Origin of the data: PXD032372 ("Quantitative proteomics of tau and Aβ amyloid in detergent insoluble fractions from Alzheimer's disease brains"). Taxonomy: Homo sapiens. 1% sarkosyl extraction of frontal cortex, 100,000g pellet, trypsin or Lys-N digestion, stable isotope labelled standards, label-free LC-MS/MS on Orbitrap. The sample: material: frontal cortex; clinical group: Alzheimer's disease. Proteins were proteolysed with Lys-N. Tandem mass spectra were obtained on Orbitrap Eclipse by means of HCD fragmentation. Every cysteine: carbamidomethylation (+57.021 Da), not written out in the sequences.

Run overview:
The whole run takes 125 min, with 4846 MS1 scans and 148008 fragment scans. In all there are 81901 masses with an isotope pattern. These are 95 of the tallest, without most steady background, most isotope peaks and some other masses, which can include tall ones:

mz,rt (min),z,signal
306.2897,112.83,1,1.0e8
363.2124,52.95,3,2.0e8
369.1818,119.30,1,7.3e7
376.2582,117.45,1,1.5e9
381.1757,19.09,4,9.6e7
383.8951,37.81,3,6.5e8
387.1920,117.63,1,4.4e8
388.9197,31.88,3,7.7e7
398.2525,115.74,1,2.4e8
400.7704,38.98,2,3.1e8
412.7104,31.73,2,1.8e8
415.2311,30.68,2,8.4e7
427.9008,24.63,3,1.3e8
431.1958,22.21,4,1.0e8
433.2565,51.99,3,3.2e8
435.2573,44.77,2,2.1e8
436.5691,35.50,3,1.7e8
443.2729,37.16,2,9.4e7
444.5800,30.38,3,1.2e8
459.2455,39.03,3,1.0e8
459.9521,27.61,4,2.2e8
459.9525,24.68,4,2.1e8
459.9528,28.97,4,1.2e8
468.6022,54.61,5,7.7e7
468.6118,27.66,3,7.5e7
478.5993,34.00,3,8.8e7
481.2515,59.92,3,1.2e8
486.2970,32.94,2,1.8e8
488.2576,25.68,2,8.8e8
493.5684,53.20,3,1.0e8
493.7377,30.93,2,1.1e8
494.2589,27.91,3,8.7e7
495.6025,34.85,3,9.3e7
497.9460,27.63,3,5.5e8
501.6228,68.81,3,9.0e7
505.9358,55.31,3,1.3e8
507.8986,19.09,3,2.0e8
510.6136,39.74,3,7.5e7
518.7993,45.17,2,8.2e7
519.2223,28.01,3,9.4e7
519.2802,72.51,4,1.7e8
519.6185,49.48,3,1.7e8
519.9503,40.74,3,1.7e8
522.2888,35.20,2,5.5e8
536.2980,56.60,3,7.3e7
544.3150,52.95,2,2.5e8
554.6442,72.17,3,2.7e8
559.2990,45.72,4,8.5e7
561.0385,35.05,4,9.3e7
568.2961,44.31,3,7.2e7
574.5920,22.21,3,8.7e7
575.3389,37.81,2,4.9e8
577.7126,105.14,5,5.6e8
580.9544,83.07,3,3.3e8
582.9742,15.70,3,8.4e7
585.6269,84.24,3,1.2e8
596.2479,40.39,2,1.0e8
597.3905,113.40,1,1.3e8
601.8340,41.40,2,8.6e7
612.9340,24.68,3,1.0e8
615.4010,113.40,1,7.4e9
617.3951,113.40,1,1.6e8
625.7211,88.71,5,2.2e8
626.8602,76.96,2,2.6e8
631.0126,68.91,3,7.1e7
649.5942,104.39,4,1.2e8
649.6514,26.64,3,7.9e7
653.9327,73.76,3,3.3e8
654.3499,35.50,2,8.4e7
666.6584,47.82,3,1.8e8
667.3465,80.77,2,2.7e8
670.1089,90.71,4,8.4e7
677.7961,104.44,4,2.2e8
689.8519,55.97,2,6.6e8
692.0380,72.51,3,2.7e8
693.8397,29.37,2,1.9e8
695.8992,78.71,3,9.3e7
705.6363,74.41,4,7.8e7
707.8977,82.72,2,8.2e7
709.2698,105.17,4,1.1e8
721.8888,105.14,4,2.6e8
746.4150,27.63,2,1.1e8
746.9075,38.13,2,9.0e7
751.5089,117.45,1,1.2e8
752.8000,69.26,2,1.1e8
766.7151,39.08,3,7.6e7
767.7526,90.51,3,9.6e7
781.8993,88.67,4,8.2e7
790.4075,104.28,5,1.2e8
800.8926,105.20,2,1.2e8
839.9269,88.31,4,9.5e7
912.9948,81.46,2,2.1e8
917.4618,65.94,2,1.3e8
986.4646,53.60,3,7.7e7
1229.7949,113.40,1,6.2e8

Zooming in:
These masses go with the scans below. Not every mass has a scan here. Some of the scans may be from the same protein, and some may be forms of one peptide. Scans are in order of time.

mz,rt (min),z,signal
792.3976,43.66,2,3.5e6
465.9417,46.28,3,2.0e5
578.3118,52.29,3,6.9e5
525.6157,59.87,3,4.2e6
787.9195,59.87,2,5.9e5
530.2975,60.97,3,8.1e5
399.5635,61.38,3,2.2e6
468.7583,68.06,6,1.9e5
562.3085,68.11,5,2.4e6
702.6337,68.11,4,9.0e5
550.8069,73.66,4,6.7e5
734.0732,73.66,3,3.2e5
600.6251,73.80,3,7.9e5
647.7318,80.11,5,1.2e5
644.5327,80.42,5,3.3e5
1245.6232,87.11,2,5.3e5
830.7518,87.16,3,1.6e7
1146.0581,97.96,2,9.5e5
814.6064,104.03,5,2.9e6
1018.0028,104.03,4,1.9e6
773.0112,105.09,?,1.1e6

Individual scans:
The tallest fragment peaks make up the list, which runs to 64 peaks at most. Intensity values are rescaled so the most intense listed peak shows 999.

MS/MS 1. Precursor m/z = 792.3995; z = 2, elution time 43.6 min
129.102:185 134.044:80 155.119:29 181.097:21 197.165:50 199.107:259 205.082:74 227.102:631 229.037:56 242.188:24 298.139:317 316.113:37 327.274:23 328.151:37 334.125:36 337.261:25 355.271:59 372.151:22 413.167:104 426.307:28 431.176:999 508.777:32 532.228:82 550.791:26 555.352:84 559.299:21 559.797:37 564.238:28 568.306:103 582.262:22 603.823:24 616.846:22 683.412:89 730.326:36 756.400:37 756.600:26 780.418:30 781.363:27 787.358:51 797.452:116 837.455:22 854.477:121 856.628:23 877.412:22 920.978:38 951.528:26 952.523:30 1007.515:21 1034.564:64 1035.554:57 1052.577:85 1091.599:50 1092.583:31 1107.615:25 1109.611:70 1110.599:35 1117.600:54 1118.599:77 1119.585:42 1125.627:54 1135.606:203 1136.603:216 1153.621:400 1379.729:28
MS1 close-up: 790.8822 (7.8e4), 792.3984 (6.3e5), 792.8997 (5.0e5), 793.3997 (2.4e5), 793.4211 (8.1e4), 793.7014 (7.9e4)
What each peak is:
134.044 → y1
181.097 → int PT-H2O
199.107 → int PT
205.082 → y2
227.102 → int PE
242.188 → b2
298.139 → int PEA
316.113 → y3-H2O
327.274 → a3
328.151 → int TPE
334.125 → y3
337.261 → b3-H2O
355.271 → b3
372.151 → int EGAN
413.167 → y4-H2O
426.307 → b4
431.176 → y4
532.228 → y5
555.352 → b5
568.306 → b12-H2O^2+
616.846 → b13-H2O^2+
683.412 → b7
730.326 → y7
780.418 → b8-NH3
787.358 → y8
797.452 → b8
837.455 → b9-NH3
854.477 → b9
951.528 → b10
952.523 → b10 M+1
1034.564 → b11-H2O
1035.554 → b11-NH3
1052.577 → b11
1125.627 → a12
1135.606 → b12-H2O
1136.603 → b12-NH3
1153.621 → b12
1379.729 → b14
Proposed peptide: KIIAEGANGPTTPEAD
Confidence: very strong, 99%

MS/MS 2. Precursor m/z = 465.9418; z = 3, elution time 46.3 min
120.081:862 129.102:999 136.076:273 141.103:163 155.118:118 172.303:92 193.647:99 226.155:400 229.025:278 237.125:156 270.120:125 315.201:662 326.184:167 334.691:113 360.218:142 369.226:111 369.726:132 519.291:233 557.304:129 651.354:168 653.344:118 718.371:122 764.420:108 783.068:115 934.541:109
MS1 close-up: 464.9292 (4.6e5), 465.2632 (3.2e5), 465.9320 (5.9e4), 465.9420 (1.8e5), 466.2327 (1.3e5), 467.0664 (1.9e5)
What each peak is:
120.081 → imm. F
315.201 → y3
326.184 → b6^2+
519.291 → y5
651.354 → b6
934.541 → b9
Proposed peptide: KLQHGSILGFPKA
Confidence: strong, 90%

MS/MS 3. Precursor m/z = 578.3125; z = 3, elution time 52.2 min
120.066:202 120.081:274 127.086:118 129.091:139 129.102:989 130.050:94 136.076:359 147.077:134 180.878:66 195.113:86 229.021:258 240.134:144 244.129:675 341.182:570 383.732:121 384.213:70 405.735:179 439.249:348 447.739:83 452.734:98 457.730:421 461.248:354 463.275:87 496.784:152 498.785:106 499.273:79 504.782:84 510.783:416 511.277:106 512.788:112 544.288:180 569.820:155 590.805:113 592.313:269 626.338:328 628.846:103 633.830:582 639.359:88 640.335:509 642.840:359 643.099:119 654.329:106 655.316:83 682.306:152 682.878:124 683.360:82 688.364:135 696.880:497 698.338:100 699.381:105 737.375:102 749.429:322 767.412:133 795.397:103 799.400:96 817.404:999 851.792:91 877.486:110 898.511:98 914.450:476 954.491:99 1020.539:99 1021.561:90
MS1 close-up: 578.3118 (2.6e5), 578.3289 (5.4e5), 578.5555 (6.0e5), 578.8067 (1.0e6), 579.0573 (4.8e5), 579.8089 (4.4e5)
What each peak is:
130.050 → y1-NH3
147.077 → y1
244.129 → b2
341.182 → y3
590.805 → b10^2+
640.335 → b11^2+
688.364 → b12-NH3^2+
696.880 → b12^2+
954.491 → b8
Proposed peptide: KDQELSPREPVLPPQ
Confidence: strong, 90%
Apparently also in the isolation window: KELLQHQFL [z=2] - y4 544.288, b6 749.429, b7 877.486, y7 898.511

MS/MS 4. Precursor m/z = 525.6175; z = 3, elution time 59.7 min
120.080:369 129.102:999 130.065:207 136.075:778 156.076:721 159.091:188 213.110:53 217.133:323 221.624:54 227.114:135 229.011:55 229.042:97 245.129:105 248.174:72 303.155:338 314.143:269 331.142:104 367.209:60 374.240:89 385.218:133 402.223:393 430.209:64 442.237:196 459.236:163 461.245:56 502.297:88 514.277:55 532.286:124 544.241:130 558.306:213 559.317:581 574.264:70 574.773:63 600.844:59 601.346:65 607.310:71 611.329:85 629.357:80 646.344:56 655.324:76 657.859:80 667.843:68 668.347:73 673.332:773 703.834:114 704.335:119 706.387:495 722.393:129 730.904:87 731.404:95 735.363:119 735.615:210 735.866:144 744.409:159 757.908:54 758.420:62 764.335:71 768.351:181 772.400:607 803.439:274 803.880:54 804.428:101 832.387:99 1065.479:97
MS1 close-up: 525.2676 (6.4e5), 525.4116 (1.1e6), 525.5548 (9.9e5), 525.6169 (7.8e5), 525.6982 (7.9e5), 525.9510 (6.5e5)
What each peak is:
120.080 → imm. F
331.142 → int CAV
374.240 → y4
402.223 → y9^2+
430.209 → int CAVV
459.236 → b4
502.297 → y6
558.306 → b5
559.317 → y7
655.324 → b6-H2O
673.332 → b6
706.387 → y8
744.409 → a7
772.400 → b7
803.439 → y9
Proposed peptide: KCAVVDVPFGGAKAGV
Confidence: very strong, 99%

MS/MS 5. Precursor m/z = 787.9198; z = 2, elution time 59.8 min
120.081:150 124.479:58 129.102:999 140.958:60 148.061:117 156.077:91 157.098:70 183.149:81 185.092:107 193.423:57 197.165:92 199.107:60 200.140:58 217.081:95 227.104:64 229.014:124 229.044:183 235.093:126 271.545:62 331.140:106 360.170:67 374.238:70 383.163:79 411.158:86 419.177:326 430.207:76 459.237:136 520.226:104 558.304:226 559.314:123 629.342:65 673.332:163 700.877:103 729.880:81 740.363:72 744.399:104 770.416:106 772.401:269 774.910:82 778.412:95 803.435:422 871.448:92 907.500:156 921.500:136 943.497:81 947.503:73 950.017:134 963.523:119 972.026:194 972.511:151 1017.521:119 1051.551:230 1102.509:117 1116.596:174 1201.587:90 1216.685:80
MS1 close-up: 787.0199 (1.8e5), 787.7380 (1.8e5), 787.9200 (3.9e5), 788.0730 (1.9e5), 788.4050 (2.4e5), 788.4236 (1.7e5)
Same neutral mass as scan 4, in a different charge state and at about the same time. Recurring here: scan 4's b4, b5, b6, b7, y4, y7 and y9.
What each peak is:
120.081 → imm. F
157.098 → y2-H2O
331.140 → int CAV
360.170 → b3
374.238 → y4
430.207 → int CAVV
459.237 → b4
558.304 → b5
559.314 → y7
673.332 → b6
700.877 → b14^2+
744.399 → a7
772.401 → b7
803.435 → y9
1017.521 → y11
1116.596 → y12
1201.587 → b12
Proposed peptide: KCAVVDVPFGGAKAGV
Confidence: very strong, 99%

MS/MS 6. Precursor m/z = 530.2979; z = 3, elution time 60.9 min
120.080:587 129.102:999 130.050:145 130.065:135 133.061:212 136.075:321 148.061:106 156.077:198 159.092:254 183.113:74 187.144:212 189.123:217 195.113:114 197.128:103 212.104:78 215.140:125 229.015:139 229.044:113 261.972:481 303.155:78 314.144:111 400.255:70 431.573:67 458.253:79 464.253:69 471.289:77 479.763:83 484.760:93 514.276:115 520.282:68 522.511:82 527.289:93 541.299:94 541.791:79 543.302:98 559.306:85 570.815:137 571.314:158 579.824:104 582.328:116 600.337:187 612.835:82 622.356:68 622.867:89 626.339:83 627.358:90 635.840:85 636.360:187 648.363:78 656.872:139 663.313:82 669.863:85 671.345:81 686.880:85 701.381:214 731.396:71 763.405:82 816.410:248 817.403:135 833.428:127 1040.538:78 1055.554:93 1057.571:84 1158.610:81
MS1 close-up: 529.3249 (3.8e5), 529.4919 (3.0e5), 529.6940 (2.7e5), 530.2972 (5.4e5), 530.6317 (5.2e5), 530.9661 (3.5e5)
What each peak is:
183.113 → b2-NH3
189.123 → y2
400.255 → b4
471.289 → b5
570.815 → b11-H2O^2+
571.314 → b11-NH3^2+
579.824 → b11^2+
582.328 → b6-H2O
600.337 → b6
627.358 → b12-H2O^2+
636.360 → b12^2+
701.381 → b7
816.410 → b8
1057.571 → b10
Proposed peptide: KASLAETDKITLEVA
Confidence: very strong, 99%

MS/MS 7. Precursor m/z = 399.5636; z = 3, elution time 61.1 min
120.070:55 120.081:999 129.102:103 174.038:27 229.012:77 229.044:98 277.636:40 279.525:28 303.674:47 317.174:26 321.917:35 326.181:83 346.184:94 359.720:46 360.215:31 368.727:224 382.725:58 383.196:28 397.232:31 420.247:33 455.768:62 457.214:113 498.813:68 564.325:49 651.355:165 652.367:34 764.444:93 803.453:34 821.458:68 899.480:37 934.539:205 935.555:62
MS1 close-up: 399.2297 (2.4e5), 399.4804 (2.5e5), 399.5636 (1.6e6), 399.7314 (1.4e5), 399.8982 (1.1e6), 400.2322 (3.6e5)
Against scan 2, this peptide measures about 199.13 Da lighter. The peaks in common include that scan's b6, b6^2+ and b9.
What each peak is:
120.081 → imm. F
317.174 → b6-H2O^2+
326.181 → b6^2+
382.725 → b7^2+
564.325 → b5
651.355 → b6
764.444 → b7
934.539 → b9
Proposed peptide: KLQHGSILGFP
Confidence: strong, 90%

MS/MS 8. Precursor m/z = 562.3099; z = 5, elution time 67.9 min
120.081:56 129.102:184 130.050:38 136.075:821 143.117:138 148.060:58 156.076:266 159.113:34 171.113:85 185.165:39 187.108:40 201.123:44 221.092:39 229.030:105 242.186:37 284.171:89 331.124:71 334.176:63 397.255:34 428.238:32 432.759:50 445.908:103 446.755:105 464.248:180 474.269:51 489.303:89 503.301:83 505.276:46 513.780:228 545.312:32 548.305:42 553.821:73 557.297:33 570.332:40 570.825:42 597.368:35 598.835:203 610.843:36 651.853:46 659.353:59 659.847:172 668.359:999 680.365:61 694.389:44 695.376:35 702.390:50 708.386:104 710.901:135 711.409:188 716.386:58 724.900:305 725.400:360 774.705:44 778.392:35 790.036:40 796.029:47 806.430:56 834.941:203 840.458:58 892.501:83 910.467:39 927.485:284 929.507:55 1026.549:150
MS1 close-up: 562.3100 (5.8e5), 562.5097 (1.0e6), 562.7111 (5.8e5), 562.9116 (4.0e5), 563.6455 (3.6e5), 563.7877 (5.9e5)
What each peak is:
136.075 → imm. Y
143.117 → int GI-CO
156.076 → y1
159.113 → int VS-CO
171.113 → int GI
187.108 → int VS
201.123 → int SL
221.092 → int YG
242.186 → int IK
284.171 → y2
331.124 → int SEN
334.176 → int IYG
397.255 → y3
445.908 → b13^3+
446.755 → b8^2+
464.248 → y8^2+
503.301 → b9^2+
513.780 → y9^2+
545.312 → b10-NH3^2+
553.821 → b10^2+
597.368 → y5
598.835 → y11^2+
610.843 → b12^2+
659.353 → b13-H2O^2+
659.847 → b13-NH3^2+
668.359 → b13^2+
680.365 → y12^2+
694.389 → y6-NH3
711.409 → y6
716.386 → b14-NH3^2+
724.900 → b14^2+
725.400 → b14^2+ M+1
806.430 → b15^2+
834.941 → b16^2+
840.458 → y7
892.501 → b8
910.467 → y8-NH3
927.485 → y8
1026.549 → y9
Proposed peptide: KNLRVGSHITGGDIYGIVSENSLIKH
Confidence: very strong, 99%

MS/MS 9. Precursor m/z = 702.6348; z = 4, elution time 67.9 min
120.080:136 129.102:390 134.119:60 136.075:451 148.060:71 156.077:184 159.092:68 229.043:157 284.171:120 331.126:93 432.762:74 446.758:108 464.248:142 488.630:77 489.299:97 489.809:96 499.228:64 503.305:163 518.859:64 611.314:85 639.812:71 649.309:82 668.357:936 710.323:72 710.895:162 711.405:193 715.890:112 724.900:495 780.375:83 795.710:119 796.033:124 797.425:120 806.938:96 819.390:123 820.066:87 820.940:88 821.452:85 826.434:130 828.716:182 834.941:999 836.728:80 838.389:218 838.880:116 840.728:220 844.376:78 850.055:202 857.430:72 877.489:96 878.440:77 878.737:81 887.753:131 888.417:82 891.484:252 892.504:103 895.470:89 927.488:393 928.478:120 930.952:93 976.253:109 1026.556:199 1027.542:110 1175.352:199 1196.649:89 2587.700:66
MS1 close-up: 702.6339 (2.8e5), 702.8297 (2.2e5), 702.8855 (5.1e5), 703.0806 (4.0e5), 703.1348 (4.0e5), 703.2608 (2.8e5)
The same neutral mass as scan 8, at another charge and at about the same time. Shared peaks include scan 8's b13^2+, b14^2+, b16^2+, y1, y2, y8, y8^2+ and y9.
What each peak is:
136.075 → imm. Y
156.077 → y1
284.171 → y2
331.126 → int SEN
446.758 → b8^2+
464.248 → y8^2+
503.305 → b9^2+
668.357 → b13^2+
715.890 → b14-H2O^2+
724.900 → b14^2+
797.425 → b15-H2O^2+
826.434 → b16-NH3^2+
834.941 → b16^2+
891.484 → b17^2+
892.504 → b8
927.488 → y8
1026.556 → y9
1196.649 → y11
Proposed peptide: KNLRVGSHITGGDIYGIVSENSLIKH
Confidence: strong, 90%

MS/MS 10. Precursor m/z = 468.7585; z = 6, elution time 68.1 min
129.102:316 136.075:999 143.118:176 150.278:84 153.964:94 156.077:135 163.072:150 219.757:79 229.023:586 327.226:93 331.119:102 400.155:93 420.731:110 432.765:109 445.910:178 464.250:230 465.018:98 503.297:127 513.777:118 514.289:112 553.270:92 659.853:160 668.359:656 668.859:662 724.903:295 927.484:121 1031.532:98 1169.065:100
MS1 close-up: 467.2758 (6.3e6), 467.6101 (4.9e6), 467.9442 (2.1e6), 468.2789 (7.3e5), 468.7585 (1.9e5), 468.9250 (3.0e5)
The same neutral mass as scan 9, in a different charge state and at about the same time. Shared peaks include that scan's b9^2+, b13^2+, b14^2+, y1, y8 and y8^2+.
What each peak is:
136.075 → imm. Y
156.077 → y1
420.731 → y7^2+
445.910 → b13^3+
464.250 → y8^2+
503.297 → b9^2+
513.777 → y9^2+
659.853 → b13-NH3^2+
668.359 → b13^2+
668.859 → b13^2+ M+1
724.903 → b14^2+
927.484 → y8
Proposed peptide: KNLRVGSHITGGDIYGIVSENSLIKH
Confidence: strong, 90%

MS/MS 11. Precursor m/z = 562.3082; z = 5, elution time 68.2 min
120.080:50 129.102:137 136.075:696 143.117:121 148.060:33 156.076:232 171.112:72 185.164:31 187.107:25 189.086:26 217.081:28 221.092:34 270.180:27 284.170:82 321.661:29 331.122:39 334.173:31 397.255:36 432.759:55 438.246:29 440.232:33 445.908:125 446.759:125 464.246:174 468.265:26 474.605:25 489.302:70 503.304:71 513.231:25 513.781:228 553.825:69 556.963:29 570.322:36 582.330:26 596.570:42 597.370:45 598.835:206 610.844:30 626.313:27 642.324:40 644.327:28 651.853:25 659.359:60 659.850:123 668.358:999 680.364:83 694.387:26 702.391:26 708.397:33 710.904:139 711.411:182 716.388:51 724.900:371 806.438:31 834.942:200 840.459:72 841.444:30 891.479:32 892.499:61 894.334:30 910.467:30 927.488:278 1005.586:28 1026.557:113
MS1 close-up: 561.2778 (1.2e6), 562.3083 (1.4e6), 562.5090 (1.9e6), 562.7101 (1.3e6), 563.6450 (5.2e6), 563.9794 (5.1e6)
Same neutral mass as scan 10, at another charge and at about the same time. The peaks in common include that scan's b9^2+, b13^2+, b13^3+, b14^2+, y1, y8, y8^2+ and y9^2+.
What each peak is:
136.075 → imm. Y
143.117 → int GI-CO
156.076 → y1
171.112 → int GI
187.107 → int VS
189.086 → int SE-CO
217.081 → int SE
221.092 → int YG
270.180 → int GIV
284.170 → y2
331.122 → int SEN
334.173 → int IYG
397.255 → y3
438.246 → b8-NH3^2+
445.908 → b13^3+
446.759 → b8^2+
464.246 → y8^2+
503.304 → b9^2+
513.781 → y9^2+
553.825 → b10^2+
556.963 → b16^3+
570.322 → y10^2+
582.330 → b11^2+
597.370 → y5
598.835 → y11^2+
610.844 → b12^2+
659.359 → b13-H2O^2+
659.850 → b13-NH3^2+
668.358 → b13^2+
680.364 → y12^2+
694.387 → y6-NH3
711.411 → y6
716.388 → b14-NH3^2+
724.900 → b14^2+
806.438 → b15^2+
834.942 → b16^2+
840.459 → y7
891.479 → b17^2+
892.499 → b8
910.467 → y8-NH3
927.488 → y8
1005.586 → b9
1026.557 → y9
Proposed peptide: KNLRVGSHITGGDIYGIVSENSLIKH
Confidence: very strong, 99%

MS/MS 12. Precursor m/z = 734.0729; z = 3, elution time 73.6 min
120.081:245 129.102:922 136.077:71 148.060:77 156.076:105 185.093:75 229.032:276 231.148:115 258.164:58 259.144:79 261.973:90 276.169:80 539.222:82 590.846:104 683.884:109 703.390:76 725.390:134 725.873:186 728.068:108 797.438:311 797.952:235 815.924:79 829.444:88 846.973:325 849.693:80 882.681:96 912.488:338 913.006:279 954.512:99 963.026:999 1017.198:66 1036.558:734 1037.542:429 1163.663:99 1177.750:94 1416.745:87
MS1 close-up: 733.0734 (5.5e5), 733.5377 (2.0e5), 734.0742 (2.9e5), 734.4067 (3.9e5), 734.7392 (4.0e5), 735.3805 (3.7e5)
What each peak is:
120.081 → imm. F
148.060 → y1
258.164 → b2-H2O
259.144 → b2-NH3
276.169 → b2
590.846 → y10^2+
683.884 → y11^2+
728.068 → p-H2O^3+
797.438 → y13^2+
846.973 → y14^2+
912.488 → y15^2+
954.512 → y16-NH3^2+
963.026 → y16^2+
1036.558 → y17^2+
1163.663 → y10-NH3
Proposed peptide: KFTMVQVWPVRQVRPVTE
Confidence: strong, 90%

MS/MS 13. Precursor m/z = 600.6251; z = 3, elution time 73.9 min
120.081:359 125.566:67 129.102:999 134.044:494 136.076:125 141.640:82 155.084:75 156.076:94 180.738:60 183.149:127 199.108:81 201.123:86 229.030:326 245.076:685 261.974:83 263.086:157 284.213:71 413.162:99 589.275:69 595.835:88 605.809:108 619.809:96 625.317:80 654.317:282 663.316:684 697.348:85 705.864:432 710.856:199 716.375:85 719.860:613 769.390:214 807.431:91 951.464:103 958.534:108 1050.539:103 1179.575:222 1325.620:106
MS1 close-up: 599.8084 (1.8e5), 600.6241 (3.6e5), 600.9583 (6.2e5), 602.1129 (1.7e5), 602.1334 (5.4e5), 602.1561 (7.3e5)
What each peak is:
120.081 → imm. F
134.044 → y1
201.123 → int SI
245.076 → y2-H2O
263.086 → y2
619.809 → b11^2+
654.317 → b12-H2O^2+
663.316 → b12^2+
710.856 → b13-H2O^2+
719.860 → b13^2+
769.390 → b14^2+
1325.620 → b12
Proposed peptide: KMVEGFFDRGASIVED
Confidence: strong, 90%

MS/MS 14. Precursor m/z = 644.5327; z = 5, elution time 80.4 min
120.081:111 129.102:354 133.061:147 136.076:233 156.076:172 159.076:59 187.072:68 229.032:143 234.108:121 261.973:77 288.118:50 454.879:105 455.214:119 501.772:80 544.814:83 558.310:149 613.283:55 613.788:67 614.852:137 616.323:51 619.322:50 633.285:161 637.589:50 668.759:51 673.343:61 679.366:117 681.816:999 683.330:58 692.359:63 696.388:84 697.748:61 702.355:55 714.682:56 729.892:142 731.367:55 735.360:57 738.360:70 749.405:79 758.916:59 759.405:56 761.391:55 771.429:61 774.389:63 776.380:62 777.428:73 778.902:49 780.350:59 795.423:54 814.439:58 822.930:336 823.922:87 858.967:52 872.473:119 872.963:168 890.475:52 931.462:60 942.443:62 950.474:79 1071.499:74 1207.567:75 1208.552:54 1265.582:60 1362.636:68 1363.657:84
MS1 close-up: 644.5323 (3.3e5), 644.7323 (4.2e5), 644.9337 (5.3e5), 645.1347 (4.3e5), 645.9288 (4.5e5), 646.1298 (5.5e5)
What each peak is:
120.081 → imm. F
156.076 → y1
159.076 → int TG
187.072 → int GE
288.118 → int ETG
454.879 → y11^3+
455.214 → y11^3+ M+1
501.772 → b9^2+
558.310 → b10^2+
614.852 → b11^2+
633.285 → y5
679.366 → b12^2+
681.816 → y11^2+
729.892 → b13^2+
738.360 → y12^2+
749.405 → b14-H2O^2+
778.902 → y13-H2O^2+
780.350 → y6
822.930 → b15^2+
872.473 → b16^2+
931.462 → y16^2+
1265.582 → y10
1362.636 → y11
Proposed peptide: KSRIFPGDTILETGEVIPPMKEFPDQHH
Confidence: strong, 90%

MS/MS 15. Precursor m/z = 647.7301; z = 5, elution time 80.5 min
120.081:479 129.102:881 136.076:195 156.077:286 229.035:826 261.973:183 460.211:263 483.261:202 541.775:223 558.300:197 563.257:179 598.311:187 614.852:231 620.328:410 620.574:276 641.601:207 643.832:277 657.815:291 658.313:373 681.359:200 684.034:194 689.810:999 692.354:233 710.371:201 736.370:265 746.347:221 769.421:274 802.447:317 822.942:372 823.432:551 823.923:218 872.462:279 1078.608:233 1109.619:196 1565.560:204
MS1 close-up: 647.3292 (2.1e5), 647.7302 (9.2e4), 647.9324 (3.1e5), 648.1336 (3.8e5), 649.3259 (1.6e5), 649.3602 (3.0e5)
Relative to scan 14, this peptide measures about 15.99 Da heavier. Shared peaks include that scan's b11^2+, b15^2+, b16^2+ and y1. Shifted by that mass, divided by the ion's charge: that scan's y11^2+ to 689.810, y11^3+ to 460.211, y12^2+ to 746.347.
What each peak is:
120.081 → imm. F
156.077 → y1
460.211 → y11^3+
614.852 → b11^2+
657.815 → y11-CH4SO^2+
658.313 → y11-CH4SO^2+ M+1
689.810 → y11^2+
746.347 → y12^2+
769.421 → b7-NH3
822.942 → b15^2+
872.462 → b16^2+
Proposed peptide: KSRIFPGDTILETGEVIPPM(ox)KEFPDQHH
Confidence: weak, 60%

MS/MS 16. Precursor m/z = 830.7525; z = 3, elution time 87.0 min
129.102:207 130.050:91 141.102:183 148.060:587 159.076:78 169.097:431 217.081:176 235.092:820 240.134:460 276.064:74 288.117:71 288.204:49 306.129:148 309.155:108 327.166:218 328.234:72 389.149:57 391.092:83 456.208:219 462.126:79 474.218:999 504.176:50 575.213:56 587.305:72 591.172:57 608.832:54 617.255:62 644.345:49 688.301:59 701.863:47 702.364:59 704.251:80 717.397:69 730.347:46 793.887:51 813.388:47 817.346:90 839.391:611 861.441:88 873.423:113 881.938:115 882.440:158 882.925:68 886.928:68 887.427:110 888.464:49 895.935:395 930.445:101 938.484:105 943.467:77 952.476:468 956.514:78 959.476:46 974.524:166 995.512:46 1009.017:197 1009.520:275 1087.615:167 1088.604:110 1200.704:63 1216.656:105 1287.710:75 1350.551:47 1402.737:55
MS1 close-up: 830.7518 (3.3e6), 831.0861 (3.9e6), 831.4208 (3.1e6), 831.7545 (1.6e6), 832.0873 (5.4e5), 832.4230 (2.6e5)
What each peak is:
130.050 → y1-H2O
141.102 → int PA-CO
148.060 → y1
159.076 → int AS
169.097 → int PA
217.081 → y2-H2O
235.092 → y2
240.134 → int PAA
276.064 → int DC
288.117 → y3-H2O
306.129 → y3
327.166 → int PAAS
328.234 → b3
389.149 → int CDI
391.092 → int DCD
456.208 → y5-H2O
462.126 → int ADCD
474.218 → y5
504.176 → int DCDI
587.305 → y6
608.832 → b11^2+
644.345 → b12^2+
701.863 → b13^2+
702.364 → b13^2+ M+1
717.397 → b6
839.391 → b15^2+
861.441 → b8
886.928 → b16-H2O^2+
887.427 → b16-NH3^2+
895.935 → b16^2+
943.467 → b17-H2O^2+
952.476 → b17^2+
956.514 → b9-H2O
974.524 → b9
1009.017 → b18^2+
1009.520 → b18^2+ M+1
1087.615 → b10
1216.656 → b11
Proposed peptide: KAKPYEGSILEADCDILIPAASE
Confidence: very strong, 99%

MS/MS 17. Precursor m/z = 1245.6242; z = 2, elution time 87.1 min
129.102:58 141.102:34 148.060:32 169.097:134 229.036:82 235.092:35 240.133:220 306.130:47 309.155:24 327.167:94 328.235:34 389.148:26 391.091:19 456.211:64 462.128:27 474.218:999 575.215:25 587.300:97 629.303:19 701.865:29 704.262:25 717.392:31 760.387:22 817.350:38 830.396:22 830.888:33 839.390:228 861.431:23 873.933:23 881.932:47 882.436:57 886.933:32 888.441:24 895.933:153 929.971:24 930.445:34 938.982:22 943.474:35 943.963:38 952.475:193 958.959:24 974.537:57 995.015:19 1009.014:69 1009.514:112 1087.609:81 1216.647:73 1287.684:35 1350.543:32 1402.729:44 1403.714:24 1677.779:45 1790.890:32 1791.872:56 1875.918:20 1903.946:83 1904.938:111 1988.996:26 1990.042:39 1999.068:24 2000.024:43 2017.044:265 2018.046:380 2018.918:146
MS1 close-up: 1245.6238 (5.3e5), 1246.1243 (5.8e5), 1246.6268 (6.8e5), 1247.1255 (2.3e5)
The same neutral mass as scan 16, at another charge and at about the same time. Shared peaks include that scan's b16^2+, b17^2+, b18^2+, y1, y2, y3, y5 and y6.
What each peak is:
141.102 → int PA-CO
148.060 → y1
169.097 → int PA
235.092 → y2
240.133 → int PAA
306.130 → y3
327.167 → int PAAS
328.235 → b3
389.148 → int CDI
391.091 → int DCD
456.211 → y5-H2O
462.128 → int ADCD
474.218 → y5
587.300 → y6
701.865 → b13^2+
717.392 → b6
830.396 → b15-H2O^2+
830.888 → b15-NH3^2+
839.390 → b15^2+
861.431 → b8
886.933 → b16-H2O^2+
895.933 → b16^2+
943.474 → b17-H2O^2+
943.963 → b17-NH3^2+
952.475 → b17^2+
974.537 → b9
1009.014 → b18^2+
1009.514 → b18^2+ M+1
1087.609 → b10
1216.647 → b11
1287.684 → b12
1402.729 → b13
1677.779 → b15
1903.946 → b17
1904.938 → b17 M+1
2000.024 → b18-NH3
2017.044 → b18
2018.046 → b18 M+1
Proposed peptide: KAKPYEGSILEADCDILIPAASE
Confidence: very strong, 99%

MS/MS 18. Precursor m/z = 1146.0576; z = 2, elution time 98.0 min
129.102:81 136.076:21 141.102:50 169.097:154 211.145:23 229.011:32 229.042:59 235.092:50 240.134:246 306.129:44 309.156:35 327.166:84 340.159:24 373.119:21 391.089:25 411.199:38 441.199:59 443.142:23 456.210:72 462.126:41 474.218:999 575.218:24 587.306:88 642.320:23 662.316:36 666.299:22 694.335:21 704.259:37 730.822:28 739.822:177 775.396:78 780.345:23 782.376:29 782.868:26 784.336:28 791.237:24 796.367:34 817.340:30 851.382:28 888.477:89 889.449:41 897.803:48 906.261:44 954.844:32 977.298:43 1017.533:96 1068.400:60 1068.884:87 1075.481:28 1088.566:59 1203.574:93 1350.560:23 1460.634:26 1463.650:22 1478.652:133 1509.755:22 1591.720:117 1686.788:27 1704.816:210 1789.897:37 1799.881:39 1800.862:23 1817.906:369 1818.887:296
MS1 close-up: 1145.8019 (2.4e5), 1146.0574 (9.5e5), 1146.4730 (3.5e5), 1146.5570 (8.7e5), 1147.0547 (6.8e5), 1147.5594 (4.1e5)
Compared with scan 17, the neutral mass is about 199.13 Da lighter. The peaks in common include that scan's y2, y3, y5 and y6. Moved by the same mass: scan 17's b9 to 775.396 (b7 here), b10 to 888.477 (b8 here), b11 to 1017.533 (b9 here), b12 to 1088.566 (b10 here), b13 to 1203.574 (b11 here).
What each peak is:
136.076 → imm. Y
141.102 → int PA-CO
169.097 → int PA
211.145 → int IP
235.092 → y2
240.134 → int PAA
306.129 → y3
327.166 → int PAAS
391.089 → int DCD
456.210 → y5-H2O
462.126 → int ADCD
474.218 → y5
587.306 → y6
662.316 → b6
730.822 → b13-H2O^2+
739.822 → b13^2+
775.396 → b7
796.367 → b14^2+
888.477 → b8
1017.533 → b9
1088.566 → b10
1203.574 → b11
1460.634 → b13-H2O
1478.652 → b13
1591.720 → b14
1686.788 → b15-H2O
1704.816 → b15
1789.897 → a16
1799.881 → b16-H2O
1800.862 → b16-NH3
1817.906 → b16
Proposed peptide: KPYEGSILEADCDILIPAASE
Confidence: very strong, 99%

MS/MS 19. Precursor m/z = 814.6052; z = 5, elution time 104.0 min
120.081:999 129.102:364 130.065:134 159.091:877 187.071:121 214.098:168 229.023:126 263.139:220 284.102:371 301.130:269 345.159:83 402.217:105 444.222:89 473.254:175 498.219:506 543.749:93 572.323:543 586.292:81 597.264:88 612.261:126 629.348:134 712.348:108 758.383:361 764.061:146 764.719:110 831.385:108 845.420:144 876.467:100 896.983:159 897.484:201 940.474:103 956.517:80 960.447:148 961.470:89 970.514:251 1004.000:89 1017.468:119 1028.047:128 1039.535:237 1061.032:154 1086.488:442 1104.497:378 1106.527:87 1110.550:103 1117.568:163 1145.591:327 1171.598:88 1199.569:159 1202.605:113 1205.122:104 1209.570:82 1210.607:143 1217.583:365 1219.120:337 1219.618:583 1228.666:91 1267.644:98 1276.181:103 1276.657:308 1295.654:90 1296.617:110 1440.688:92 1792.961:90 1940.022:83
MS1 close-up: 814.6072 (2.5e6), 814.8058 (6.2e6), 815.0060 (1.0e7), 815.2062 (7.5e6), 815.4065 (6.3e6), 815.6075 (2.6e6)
What each peak is:
120.081 → imm. F
159.091 → imm. W
187.071 → int GE
263.139 → y2
301.130 → int WN
345.159 → int CIA
402.217 → b3
444.222 → int GSIW
473.254 → b4
498.219 → int PDGID
543.749 → b11-H2O^2+
572.323 → b5
629.348 → b6
712.348 → int PKELED
758.383 → b7
845.420 → b8
960.447 → b9
970.514 → y17-H2O^2+
1017.468 → b10
1028.047 → y18^2+
1086.488 → b11-H2O
1104.497 → b11
1217.583 → b12
1219.120 → y22-H2O^2+
1219.618 → y22-NH3^2+
1267.644 → y23-H2O^2+
1276.657 → y23^2+
1940.022 → y17-H2O
Proposed peptide: KCIAVGESDGSIWNPDGIDPKELEDFKLQHGSILGFP
Confidence: strong, 90%

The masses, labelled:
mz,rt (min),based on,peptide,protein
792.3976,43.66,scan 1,KIIAEGANGPTTPEAD,GLUD1 (or a close relative)
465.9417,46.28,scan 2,KLQHGSILGFPKA,GLUD1 (or a close relative)
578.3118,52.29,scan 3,KDQELSPREPVLPPQ,NDUFB6
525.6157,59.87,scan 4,KCAVVDVPFGGAKAGV,GLUD1 (or a close relative)
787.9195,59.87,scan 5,KCAVVDVPFGGAKAGV,GLUD1 (or a close relative)
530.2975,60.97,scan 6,KASLAETDKITLEVA,ATP6V1A
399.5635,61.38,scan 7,KLQHGSILGFP,GLUD1 (or a close relative)
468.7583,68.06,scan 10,KNLRVGSHITGGDIYGIVSENSLIKH,ATP6V1A
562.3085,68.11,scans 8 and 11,KNLRVGSHITGGDIYGIVSENSLIKH,ATP6V1A
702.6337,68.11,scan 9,KNLRVGSHITGGDIYGIVSENSLIKH,ATP6V1A
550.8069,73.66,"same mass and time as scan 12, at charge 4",KFTMVQVWPVRQVRPVTE,ATP6V1A
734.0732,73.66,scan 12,KFTMVQVWPVRQVRPVTE,ATP6V1A
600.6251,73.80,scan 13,KMVEGFFDRGASIVED,GLUD1 (or a close relative)
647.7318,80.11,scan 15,KSRIFPGDTILETGEVIPPM(ox)KEFPDQHH (uncertain),"NDUFB6, if the peptide is right"
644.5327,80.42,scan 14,KSRIFPGDTILETGEVIPPMKEFPDQHH,NDUFB6
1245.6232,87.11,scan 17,KAKPYEGSILEADCDILIPAASE,GLUD1
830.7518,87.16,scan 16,KAKPYEGSILEADCDILIPAASE,GLUD1
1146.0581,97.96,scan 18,KPYEGSILEADCDILIPAASE,GLUD1
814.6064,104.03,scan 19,KCIAVGESDGSIWNPDGIDPKELEDFKLQHGSILGFP,GLUD1 (or a close relative)
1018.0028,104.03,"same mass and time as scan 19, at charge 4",KCIAVGESDGSIWNPDGIDPKELEDFKLQHGSILGFP,GLUD1 (or a close relative)
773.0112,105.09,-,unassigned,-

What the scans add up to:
- Scans 1, 2, 4, 5, 7, 13, 16, 17, 18 and 19: 8 peptides of Glutamate dehydrogenase 1, mitochondrial (GLUD1, P00367). These scans cover residues 68-83, 171-186, 326-385 and 399-414 of its 558 residues. 6 of the peptides could also come from a close relative.
- Scans 3 and 14: 2 peptides of NADH dehydrogenase [ubiquinone] 1 beta subcomplex subunit 6 (NDUFB6, O95139). These scans cover residues 24-38 and 101-128 of its 128 residues. Scan 15 may belong here too.
- Scans 6, 8, 9, 10, 11 and 12: 3 peptides of V-type proton ATPase catalytic subunit A (ATP6V1A, P38606). These scans cover residues 139-164, 202-219 and 498-512 of its 617 residues.